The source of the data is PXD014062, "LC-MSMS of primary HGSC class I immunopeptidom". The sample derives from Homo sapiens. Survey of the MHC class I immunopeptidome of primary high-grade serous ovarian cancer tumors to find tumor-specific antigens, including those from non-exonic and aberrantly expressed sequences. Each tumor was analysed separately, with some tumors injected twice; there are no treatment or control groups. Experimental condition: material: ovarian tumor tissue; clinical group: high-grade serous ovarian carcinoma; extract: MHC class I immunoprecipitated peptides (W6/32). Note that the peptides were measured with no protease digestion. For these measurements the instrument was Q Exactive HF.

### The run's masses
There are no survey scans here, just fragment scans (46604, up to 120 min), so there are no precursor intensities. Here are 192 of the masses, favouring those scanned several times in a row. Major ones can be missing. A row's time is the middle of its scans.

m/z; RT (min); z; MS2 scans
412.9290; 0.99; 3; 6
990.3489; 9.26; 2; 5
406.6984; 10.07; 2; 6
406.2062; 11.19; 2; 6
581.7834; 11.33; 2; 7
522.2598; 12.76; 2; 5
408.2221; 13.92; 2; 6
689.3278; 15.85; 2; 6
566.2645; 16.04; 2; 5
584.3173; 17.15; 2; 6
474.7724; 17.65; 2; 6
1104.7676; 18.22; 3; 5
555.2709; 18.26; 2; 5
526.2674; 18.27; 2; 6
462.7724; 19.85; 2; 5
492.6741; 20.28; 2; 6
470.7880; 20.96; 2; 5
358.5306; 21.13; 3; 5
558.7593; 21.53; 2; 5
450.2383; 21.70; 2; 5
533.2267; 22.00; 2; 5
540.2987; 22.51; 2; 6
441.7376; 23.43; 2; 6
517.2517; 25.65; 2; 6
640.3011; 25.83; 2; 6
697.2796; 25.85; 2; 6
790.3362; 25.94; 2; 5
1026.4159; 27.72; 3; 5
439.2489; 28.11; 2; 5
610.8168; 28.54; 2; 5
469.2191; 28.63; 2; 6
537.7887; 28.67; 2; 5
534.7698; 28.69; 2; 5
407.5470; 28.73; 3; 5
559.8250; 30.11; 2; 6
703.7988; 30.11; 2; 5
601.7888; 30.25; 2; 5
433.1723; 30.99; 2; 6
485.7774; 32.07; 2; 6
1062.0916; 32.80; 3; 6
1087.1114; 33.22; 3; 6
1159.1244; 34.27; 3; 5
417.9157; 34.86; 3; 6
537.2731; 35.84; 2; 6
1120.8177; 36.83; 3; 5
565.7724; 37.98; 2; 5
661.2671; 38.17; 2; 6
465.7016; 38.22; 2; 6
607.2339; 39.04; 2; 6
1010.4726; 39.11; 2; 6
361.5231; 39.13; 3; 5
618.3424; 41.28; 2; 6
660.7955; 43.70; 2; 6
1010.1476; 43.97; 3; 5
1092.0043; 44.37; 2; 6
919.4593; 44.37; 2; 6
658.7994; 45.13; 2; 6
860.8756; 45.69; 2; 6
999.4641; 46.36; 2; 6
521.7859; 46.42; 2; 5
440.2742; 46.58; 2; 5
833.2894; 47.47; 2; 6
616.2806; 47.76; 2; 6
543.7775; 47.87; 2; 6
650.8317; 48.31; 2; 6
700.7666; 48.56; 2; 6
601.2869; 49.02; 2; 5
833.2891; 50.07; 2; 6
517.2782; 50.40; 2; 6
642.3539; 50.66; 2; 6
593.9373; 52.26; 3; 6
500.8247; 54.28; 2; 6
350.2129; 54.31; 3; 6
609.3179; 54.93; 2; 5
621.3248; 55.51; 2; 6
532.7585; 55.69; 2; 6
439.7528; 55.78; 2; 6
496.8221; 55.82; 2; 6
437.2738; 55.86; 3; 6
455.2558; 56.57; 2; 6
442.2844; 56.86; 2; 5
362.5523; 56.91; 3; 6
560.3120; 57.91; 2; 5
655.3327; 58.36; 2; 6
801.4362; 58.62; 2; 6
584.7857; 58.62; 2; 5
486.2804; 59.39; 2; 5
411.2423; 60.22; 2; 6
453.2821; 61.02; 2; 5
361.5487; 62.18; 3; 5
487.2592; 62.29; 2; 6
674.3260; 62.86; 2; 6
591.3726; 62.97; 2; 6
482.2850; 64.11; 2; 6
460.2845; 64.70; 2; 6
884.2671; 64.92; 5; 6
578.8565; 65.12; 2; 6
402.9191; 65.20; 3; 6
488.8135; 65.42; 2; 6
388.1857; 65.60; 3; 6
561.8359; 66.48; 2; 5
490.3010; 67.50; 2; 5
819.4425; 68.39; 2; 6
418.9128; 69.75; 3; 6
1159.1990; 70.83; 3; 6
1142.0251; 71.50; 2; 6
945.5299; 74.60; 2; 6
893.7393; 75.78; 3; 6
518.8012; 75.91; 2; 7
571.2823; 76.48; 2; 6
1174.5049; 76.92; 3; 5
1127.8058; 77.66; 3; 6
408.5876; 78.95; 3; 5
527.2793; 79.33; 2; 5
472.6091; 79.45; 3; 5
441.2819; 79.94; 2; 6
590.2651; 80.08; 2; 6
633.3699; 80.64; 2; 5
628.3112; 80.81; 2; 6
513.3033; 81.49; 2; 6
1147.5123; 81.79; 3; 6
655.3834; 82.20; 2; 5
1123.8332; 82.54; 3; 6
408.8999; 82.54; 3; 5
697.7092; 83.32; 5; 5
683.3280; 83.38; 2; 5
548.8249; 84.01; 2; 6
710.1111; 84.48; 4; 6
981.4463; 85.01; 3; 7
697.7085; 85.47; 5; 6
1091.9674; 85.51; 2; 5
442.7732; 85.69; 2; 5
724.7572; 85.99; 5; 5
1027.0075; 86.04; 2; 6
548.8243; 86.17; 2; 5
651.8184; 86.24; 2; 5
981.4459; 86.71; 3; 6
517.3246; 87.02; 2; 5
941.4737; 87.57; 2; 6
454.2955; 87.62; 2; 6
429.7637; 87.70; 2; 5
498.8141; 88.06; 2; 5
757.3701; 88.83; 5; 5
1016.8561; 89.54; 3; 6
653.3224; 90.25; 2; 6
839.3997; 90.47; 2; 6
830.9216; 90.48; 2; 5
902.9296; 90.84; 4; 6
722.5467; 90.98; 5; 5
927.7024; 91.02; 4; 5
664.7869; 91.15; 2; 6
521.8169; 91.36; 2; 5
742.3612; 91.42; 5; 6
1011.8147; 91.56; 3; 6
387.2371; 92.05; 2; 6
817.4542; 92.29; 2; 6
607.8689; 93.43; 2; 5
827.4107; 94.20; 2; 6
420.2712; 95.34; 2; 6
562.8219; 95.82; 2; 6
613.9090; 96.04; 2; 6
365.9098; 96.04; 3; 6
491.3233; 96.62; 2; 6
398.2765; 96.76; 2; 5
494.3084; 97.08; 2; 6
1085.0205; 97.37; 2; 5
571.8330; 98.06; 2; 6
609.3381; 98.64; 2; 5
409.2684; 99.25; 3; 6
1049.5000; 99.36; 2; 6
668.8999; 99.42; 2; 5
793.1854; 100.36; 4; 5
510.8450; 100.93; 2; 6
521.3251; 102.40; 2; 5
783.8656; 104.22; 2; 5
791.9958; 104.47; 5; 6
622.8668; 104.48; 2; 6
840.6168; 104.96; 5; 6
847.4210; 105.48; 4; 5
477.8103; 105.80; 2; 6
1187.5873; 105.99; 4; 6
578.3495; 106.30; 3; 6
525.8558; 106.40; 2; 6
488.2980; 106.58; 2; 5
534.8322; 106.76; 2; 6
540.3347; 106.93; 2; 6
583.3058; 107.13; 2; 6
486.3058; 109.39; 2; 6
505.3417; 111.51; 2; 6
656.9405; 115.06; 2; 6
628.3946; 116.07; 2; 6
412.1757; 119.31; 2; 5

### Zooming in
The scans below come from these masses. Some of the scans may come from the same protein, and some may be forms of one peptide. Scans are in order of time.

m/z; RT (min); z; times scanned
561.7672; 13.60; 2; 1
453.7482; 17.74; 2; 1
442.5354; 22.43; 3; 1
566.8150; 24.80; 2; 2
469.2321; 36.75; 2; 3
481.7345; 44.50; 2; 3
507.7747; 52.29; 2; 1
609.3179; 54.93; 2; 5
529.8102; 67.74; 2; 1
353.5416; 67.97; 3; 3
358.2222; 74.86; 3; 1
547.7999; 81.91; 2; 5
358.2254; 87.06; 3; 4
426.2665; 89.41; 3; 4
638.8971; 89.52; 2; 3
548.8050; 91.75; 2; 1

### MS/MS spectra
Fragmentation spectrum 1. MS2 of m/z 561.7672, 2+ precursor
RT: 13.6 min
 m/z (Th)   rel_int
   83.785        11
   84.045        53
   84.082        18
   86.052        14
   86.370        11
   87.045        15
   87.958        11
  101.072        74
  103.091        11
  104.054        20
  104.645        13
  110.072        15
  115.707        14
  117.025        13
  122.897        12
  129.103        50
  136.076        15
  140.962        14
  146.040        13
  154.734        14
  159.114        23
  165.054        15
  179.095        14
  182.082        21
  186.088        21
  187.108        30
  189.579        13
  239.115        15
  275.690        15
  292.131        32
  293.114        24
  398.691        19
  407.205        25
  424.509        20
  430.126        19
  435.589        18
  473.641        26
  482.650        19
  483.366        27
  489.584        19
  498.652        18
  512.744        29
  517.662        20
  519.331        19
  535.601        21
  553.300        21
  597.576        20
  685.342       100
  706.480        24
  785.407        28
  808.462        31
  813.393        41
Peaks accounted for: 84.05 is immonium Q-NH3, 101.07 is immonium Q, 136.08 is immonium Y, 182.08 is y1, 186.09 is b2, 292.13 is y2-H2O, 293.11 is y2-NH3, 398.69 is b7-NH3 2+, 407.21 is b7 2+, 685.34 is b6, 785.41 is a7, 813.39 is b7
Best candidate: GQRQSQQQY [moderate, 75%] or something unlisted [very weak, 25%]

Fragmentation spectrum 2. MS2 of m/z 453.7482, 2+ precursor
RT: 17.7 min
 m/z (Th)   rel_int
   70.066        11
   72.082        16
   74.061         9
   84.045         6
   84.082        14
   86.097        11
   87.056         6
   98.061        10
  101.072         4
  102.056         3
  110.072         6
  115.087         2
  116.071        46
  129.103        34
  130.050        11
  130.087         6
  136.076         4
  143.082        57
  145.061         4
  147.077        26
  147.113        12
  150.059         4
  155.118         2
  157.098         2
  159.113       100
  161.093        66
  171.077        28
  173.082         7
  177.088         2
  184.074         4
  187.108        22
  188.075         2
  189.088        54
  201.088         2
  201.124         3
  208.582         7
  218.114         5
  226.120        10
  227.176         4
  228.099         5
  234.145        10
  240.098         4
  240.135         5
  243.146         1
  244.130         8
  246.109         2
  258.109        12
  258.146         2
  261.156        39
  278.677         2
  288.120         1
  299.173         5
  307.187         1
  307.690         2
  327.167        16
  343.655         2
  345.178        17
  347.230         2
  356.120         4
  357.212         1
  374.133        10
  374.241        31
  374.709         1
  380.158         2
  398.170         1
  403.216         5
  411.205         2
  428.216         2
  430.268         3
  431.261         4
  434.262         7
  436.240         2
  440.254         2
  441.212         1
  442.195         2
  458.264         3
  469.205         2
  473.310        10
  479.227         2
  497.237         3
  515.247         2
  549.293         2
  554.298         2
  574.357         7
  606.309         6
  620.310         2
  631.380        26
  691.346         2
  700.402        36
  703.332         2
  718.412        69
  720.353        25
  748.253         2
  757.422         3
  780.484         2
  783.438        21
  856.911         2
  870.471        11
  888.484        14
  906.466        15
Peaks accounted for: 72.08 is immonium V, 74.06 is immonium T, 84.08 is immonium K-NH3, 86.10 is immonium L/I, 87.06 is immonium N, 129.10 is y1-H2O, 130.09 is y1-NH3, 147.11 is y1, 161.09 is a2, 171.08 is b2-H2O, 189.09 is b2, 228.10 is int(TSG-H2O), 240.14 is int(GTV-H2O), 243.15 is y2-H2O, 244.13 is y2-NH3, 246.11 is int(TSG), 258.11 is b3-H2O, 258.15 is int(GTV), 261.16 is y2, 278.68 is y5-H2O 2+, 307.19 is y6-H2O 2+, 345.18 is int(SGTV), 357.21 is y3-NH3, 374.24 is y3, 473.31 is y4, 515.25 is b6-H2O, 574.36 is y5, 631.38 is y6, 700.40 is y7-H2O, 718.41 is y7
Best candidate: STSGTVINK [very strong, 99%]

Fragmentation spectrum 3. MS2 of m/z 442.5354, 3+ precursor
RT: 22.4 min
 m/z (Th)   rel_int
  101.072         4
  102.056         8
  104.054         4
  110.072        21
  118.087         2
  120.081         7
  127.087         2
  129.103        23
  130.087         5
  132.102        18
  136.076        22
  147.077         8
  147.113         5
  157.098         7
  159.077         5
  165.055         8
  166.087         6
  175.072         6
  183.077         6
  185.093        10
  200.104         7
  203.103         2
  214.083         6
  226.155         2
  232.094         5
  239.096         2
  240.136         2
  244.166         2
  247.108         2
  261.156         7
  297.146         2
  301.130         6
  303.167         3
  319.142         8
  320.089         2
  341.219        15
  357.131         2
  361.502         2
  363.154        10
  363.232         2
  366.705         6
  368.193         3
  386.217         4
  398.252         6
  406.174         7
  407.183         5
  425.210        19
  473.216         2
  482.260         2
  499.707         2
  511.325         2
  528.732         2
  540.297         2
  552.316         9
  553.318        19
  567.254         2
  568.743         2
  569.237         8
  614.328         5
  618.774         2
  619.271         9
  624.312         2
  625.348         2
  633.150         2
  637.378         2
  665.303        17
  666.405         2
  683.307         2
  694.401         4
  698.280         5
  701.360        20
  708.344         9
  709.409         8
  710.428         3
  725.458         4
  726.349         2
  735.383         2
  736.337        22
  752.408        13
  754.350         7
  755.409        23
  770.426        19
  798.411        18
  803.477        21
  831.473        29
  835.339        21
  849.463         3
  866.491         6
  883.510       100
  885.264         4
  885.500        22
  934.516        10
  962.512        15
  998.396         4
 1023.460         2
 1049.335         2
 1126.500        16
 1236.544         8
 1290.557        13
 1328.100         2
Peaks accounted for: 101.07 is immonium Q, 102.06 is immonium E, 110.07 is immonium H, 136.08 is immonium Y, 183.08 is b2-NH3, 200.10 is b2, 301.13 is y2-H2O, 319.14 is y2, 406.17 is y3, 499.71 is y7 2+, 569.24 is y4, 618.77 is y9-H2O 2+, 619.27 is y9-NH3 2+, 698.28 is y5, 835.34 is y6, 998.40 is y7, 1126.50 is y8, 1236.54 is y9-H2O
Best candidate: AQKYHEYSHY [very strong, 99%]

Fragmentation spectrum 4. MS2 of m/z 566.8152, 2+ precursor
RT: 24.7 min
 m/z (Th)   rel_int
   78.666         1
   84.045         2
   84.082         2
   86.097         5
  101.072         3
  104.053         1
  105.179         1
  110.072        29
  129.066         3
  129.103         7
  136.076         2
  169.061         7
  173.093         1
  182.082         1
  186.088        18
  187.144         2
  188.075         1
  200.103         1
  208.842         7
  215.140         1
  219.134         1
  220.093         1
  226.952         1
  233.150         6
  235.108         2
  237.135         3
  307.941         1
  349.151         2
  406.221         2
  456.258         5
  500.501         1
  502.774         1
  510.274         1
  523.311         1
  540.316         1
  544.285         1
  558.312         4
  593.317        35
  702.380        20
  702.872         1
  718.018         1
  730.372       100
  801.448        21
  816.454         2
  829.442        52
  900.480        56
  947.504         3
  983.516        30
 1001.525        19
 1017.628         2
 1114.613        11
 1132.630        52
Peaks accounted for: 84.05 is immonium E-H2O, 86.10 is immonium L/I, 110.07 is immonium H, 173.09 is int(AT), 215.14 is y2-H2O, 233.15 is y2, 237.14 is int(HV), 406.22 is b7-H2O 2+, 456.26 is b4, 540.32 is y5, 593.32 is b5, 702.38 is a6, 730.37 is b6, 801.45 is a7, 829.44 is b7, 900.48 is b8, 983.52 is b9-H2O, 1001.53 is b9, 1132.63 is precursor
Best candidate: RVAEHHVATL [very strong, 99%]

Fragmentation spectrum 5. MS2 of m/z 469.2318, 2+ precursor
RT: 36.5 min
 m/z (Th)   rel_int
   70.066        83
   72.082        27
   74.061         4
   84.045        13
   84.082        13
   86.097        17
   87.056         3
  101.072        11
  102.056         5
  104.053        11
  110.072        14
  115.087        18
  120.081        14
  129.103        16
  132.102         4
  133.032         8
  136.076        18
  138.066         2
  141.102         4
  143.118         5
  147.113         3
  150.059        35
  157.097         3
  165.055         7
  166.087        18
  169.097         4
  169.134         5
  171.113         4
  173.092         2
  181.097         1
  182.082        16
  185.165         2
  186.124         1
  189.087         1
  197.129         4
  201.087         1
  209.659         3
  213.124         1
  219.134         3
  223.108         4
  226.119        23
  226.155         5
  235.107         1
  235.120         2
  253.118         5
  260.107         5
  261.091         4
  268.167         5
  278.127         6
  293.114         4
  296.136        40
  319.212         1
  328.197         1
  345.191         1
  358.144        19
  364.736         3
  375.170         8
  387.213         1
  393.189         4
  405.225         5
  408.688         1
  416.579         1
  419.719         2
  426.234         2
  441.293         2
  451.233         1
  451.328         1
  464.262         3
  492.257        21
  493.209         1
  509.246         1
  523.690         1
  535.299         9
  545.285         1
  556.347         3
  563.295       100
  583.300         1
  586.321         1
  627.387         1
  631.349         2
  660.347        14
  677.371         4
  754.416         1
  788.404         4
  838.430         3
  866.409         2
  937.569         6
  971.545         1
Peaks accounted for: 70.07 is immonium P, 72.08 is immonium V, 84.05 is immonium Q-NH3, 101.07 is immonium Q, 104.05 is immonium M, 110.07 is immonium H, 141.10 is int(AP-CO), 143.12 is int(VA-CO), 150.06 is y1, 169.10 is int(AP), 169.13 is int(PV-CO), 171.11 is int(VA), 197.13 is int(PV), 226.12 is int(PQ), 235.12 is int(HP), 260.11 is y2-H2O, 261.09 is y2-NH3, 268.17 is int(PVA), 278.13 is b3-H2O, 296.14 is b3, 358.14 is y3-NH3, 375.17 is y3, 393.19 is b4, 405.23 is int(AHPV), 464.26 is a5, 492.26 is b5, 535.30 is a6, 563.30 is b6, 660.35 is b7, 788.40 is b8
Best candidate: SAHPVAPQM [very strong, 99%]

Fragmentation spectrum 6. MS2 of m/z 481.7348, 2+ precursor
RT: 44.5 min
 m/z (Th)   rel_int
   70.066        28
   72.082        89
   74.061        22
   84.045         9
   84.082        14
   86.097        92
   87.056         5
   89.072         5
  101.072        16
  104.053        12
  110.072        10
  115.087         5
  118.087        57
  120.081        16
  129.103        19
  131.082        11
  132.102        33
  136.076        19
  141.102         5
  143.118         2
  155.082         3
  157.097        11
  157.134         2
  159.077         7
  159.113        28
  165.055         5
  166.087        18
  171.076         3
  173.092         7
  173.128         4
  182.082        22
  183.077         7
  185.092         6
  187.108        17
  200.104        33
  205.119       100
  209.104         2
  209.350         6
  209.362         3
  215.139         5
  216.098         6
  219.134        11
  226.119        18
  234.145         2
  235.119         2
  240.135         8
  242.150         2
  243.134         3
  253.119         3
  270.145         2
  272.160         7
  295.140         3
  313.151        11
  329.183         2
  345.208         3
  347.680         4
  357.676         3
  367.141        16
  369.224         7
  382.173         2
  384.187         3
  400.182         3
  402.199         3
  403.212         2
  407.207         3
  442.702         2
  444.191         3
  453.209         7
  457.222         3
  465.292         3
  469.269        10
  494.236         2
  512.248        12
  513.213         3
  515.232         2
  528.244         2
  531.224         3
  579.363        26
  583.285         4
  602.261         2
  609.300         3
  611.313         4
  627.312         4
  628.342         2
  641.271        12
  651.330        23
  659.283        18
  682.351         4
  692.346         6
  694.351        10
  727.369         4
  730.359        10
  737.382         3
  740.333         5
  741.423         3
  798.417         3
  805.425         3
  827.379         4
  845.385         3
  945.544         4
Peaks accounted for: 70.07 is immonium P, 72.08 is immonium V, 74.06 is immonium T, 84.05 is immonium Q-NH3, 101.07 is immonium Q, 104.05 is immonium M, 118.09 is y1, 187.11 is y2-H2O, 205.12 is y2, 216.10 is int(GTG), 295.14 is int(PQS-H2O), 313.15 is int(PQS), 444.19 is b4, 528.24 is int(PQSGTG), 602.26 is b6, 641.27 is b7-H2O, 659.28 is b7, 827.38 is b9-H2O, 845.39 is b9
Best candidate: MPQSGTGVSV [very strong, 99%]

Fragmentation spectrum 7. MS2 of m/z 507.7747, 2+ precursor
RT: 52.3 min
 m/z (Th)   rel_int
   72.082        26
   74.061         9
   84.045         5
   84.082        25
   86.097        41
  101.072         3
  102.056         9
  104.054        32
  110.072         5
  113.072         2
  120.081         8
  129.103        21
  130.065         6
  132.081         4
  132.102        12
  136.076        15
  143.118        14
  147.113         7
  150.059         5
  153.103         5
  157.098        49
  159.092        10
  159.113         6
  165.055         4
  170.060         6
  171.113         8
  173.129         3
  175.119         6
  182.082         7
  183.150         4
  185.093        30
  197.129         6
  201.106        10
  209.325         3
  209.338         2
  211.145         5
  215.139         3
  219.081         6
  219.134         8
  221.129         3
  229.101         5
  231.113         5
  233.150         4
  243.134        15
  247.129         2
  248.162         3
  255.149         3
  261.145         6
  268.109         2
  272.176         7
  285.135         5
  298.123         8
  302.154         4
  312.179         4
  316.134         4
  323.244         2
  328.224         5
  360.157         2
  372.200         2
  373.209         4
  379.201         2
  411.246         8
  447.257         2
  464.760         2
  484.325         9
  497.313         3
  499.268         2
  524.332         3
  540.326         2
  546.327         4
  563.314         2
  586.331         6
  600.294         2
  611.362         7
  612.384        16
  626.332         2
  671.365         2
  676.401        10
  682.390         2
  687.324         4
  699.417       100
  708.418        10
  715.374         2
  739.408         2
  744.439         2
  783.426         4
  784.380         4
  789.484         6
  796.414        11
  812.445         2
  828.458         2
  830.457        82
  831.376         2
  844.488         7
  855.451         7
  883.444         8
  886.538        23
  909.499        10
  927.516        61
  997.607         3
Peaks accounted for: 72.08 is immonium V, 84.05 is immonium Q-NH3, 86.10 is immonium L/I, 101.07 is immonium Q, 104.05 is immonium M, 132.10 is y1, 157.10 is a2, 185.09 is b2, 197.13 is int(PV), 201.11 is int(PM-CO), 219.08 is int(MS), 229.10 is int(PM), 298.12 is b3-H2O, 316.13 is b3, 328.22 is y3, 372.20 is int(SQR), 484.33 is y4, 600.29 is int(PMSQR), 612.38 is y5, 682.39 is y6-NH3, 687.32 is b6, 699.42 is y6, 784.38 is b7, 812.45 is y7-H2O, 830.46 is y7, 855.45 is a8, 883.44 is b8, 909.50 is y8-H2O, 927.52 is y8
Best candidate: SPMSQRPVL [very strong, 99%]

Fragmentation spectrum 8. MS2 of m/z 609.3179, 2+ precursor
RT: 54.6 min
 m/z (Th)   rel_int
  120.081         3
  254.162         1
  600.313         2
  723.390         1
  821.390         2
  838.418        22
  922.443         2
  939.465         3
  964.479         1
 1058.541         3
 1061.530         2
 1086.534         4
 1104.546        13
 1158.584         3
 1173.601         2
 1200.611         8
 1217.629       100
Peaks accounted for: 120.08 is immonium F, 254.16 is b2, 600.31 is precursor-H2O 2+, 723.39 is b6, 821.39 is b7-NH3, 838.42 is b7, 922.44 is b8-NH3, 939.47 is b8, 964.48 is y8, 1058.54 is a9, 1061.53 is y9, 1086.53 is b9, 1217.63 is precursor
Best candidate: RPRPSEDTFL [very strong, 99%]

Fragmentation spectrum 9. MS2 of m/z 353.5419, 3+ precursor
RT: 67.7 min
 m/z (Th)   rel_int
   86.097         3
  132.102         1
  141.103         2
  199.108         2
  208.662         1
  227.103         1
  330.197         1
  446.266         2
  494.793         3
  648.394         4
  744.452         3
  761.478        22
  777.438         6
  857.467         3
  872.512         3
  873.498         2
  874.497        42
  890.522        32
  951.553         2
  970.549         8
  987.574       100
Peaks accounted for: 86.10 is immonium L/I, 132.10 is y1, 141.10 is a2, 199.11 is int(PE-CO), 227.10 is int(PE), 744.45 is y6-NH3, 761.48 is y6, 872.51 is y7-H2O, 873.50 is y7-NH3, 890.52 is y7, 970.55 is y8-NH3, 987.57 is y8
Best candidate: APEFRRLGL [very strong, 99%]

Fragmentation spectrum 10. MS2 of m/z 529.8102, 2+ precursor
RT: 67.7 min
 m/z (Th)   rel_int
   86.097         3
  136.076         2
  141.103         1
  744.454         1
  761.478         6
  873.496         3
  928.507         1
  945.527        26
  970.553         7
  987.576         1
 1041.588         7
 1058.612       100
Peaks accounted for: 86.10 is immonium L/I, 141.10 is a2, 744.45 is y6-NH3, 761.48 is y6, 873.50 is y7-NH3, 970.55 is y8-NH3, 987.58 is y8, 1058.61 is precursor
Best candidate: APEFRRLGL [strong, 90%]

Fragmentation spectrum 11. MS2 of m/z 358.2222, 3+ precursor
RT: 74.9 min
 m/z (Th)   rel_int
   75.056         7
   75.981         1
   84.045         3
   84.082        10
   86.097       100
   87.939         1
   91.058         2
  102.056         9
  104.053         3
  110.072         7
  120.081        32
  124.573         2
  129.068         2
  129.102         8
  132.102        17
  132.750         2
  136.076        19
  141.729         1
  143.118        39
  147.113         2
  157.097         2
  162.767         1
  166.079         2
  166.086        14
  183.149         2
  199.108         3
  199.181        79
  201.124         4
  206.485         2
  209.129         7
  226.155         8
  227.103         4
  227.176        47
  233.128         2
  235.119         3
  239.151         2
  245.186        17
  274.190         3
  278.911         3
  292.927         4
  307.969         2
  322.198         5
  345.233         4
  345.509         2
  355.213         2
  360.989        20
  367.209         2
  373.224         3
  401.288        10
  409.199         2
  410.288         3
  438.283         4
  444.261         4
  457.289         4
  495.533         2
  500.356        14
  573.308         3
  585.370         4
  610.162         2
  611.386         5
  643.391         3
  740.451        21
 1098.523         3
Peaks accounted for: 84.05 is immonium E-H2O, 84.08 is immonium K-NH3, 86.10 is immonium L/I, 102.06 is immonium E, 120.08 is immonium F, 132.10 is y1, 209.13 is b2-NH3, 226.16 is b2, 227.18 is y2-H2O, 245.19 is y2, 345.23 is a3, 355.21 is b3-H2O, 373.22 is b3, 401.29 is y3, 444.26 is b4, 500.36 is y4, 573.31 is b5, 611.39 is y5-H2O
Best candidate: KPFAEVRIL [very strong, 99%]

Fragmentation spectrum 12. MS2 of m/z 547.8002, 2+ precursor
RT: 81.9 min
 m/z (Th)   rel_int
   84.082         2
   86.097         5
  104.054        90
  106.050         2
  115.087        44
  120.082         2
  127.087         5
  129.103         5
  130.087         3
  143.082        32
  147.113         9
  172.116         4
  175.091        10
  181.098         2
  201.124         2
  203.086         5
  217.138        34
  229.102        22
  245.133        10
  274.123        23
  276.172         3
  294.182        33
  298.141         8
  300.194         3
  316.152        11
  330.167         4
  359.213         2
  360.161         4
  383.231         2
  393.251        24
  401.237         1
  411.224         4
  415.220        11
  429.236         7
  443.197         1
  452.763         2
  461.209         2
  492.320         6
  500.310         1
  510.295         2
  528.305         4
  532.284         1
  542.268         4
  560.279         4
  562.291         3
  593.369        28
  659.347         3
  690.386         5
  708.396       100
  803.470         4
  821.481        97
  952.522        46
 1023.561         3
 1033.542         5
Peaks accounted for: 84.08 is immonium K-NH3, 86.10 is immonium L/I, 104.05 is immonium M, 115.09 is a2, 120.08 is immonium F, 129.10 is y1-H2O, 130.09 is y1-NH3, 143.08 is b2, 147.11 is y1, 175.09 is int(AM-CO), 201.12 is int(TV), 203.09 is int(AM), 217.14 is int(ML-CO), 245.13 is int(ML), 274.12 is b3, 276.17 is y2-H2O, 294.18 is y2, 298.14 is int(DTV-H2O), 300.19 is int(TVV), 316.15 is int(DTV), 330.17 is int(LDT), 360.16 is int(MLD), 393.25 is y3, 415.22 is int(DTVV), 429.24 is int(LDTV), 461.21 is int(MLDT), 492.32 is y4, 593.37 is y5, 690.39 is y6-H2O, 708.40 is y6, 803.47 is y7-H2O, 821.48 is y7, 952.52 is y8, 1023.56 is y9
Best candidate: AAMLDTVVFK [very strong, 99%]

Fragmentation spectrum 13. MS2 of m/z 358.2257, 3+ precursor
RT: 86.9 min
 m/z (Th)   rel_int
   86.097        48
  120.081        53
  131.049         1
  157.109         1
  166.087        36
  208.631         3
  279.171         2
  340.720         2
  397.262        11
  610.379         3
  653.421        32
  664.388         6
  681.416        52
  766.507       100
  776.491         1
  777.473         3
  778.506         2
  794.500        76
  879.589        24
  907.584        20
Peaks accounted for: 86.10 is immonium L/I, 120.08 is immonium F, 166.09 is y1, 279.17 is y2, 610.38 is b5, 653.42 is a6, 664.39 is b6-NH3, 681.42 is b6, 766.51 is a7, 776.49 is b7-H2O, 777.47 is b7-NH3, 794.50 is b7, 879.59 is a8, 907.58 is b8
Best candidate: RPRLSAILF [very strong, 99%]

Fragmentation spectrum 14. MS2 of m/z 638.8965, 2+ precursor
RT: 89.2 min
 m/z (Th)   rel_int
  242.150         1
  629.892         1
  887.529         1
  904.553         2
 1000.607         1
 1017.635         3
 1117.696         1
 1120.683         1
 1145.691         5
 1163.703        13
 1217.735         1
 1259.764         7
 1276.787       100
Peaks accounted for: 242.15 is y2-H2O, 629.89 is precursor-H2O 2+, 887.53 is b8-NH3, 904.55 is b8, 1000.61 is b9-NH3, 1017.64 is b9, 1117.70 is a10, 1120.68 is y10, 1145.69 is b10, 1276.79 is precursor
Best candidate: RPRPGNILLQL [strong, 90%]

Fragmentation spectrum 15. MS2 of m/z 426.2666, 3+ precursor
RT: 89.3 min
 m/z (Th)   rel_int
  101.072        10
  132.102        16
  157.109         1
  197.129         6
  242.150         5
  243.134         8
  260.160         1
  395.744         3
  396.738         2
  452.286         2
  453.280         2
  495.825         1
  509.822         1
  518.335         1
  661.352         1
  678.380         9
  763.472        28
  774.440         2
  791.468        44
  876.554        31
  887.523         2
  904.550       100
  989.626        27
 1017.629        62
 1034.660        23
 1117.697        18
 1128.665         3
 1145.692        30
Same neutral mass as scan 14, at another charge and at about the same time. Shared peaks include that scan's b8, b9 and b10.
Peaks accounted for: 101.07 is immonium Q, 132.10 is y1, 242.15 is y2-H2O, 243.13 is y2-NH3, 260.16 is y2, 661.35 is b6-NH3, 678.38 is b6, 763.47 is a7, 774.44 is b7-NH3, 791.47 is b7, 876.55 is a8, 887.52 is b8-NH3, 904.55 is b8, 1017.63 is b9, 1117.70 is a10, 1128.67 is b10-NH3, 1145.69 is b10
Best candidate: RPRPGNILLQL [very strong, 99%]

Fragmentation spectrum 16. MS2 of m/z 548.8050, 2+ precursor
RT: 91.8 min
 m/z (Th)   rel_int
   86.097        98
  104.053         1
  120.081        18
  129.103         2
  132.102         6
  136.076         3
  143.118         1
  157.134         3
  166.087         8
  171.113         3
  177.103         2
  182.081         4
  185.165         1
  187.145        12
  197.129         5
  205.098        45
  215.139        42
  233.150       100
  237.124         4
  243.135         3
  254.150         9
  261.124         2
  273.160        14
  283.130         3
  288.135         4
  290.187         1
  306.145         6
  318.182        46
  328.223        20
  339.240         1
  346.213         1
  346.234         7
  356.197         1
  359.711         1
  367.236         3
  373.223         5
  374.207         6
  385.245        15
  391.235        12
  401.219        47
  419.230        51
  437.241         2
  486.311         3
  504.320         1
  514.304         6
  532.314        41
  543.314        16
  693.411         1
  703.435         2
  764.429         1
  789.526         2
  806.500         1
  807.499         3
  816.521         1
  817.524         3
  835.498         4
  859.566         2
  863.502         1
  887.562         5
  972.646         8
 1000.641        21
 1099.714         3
Peaks accounted for: none made
Best candidate: unidentified

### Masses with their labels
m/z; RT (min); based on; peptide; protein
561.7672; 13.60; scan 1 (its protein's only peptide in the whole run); GQRQSQQQY (uncertain); EP400, if the peptide is right (rests on one peptide)
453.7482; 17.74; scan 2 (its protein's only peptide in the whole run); STSGTVINK; CHFR (rests on one peptide)
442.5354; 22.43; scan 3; AQKYHEYSHY; UNC93B1
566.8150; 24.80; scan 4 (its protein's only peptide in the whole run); RVAEHHVATL; CDC20 (rests on one peptide)
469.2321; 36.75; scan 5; SAHPVAPQM; SCP2
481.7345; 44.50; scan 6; MPQSGTGVSV; PSMD14
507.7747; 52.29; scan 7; SPMSQRPVL; DIAPH3
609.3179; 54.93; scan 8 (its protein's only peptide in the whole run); RPRPSEDTFL; PPP1R35 (rests on one peptide)
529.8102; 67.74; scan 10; APEFRRLGL; NAA20
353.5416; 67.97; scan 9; APEFRRLGL; NAA20
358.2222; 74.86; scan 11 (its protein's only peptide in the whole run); KPFAEVRIL; PPIG (rests on one peptide)
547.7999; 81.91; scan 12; AAMLDTVVFK; PSMD14
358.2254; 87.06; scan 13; RPRLSAILF; DIAPH3
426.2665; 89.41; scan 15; RPRPGNILLQL; TRPC4AP
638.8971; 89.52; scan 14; RPRPGNILLQL; TRPC4AP
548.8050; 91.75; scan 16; not assigned; -

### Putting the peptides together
- Scans 6 and 12: 2 peptides of 26S proteasome non-ATPase regulatory subunit 14 (PSMD14, O00487). These scans cover residues 75-84 and 301-310 of its 310 residues.
- Scans 7 and 13: 2 peptides of Protein diaphanous homolog 3 (DIAPH3, Q9NSV4). These scans cover residues 797-805 and 1093-1101 of its 1193 residues.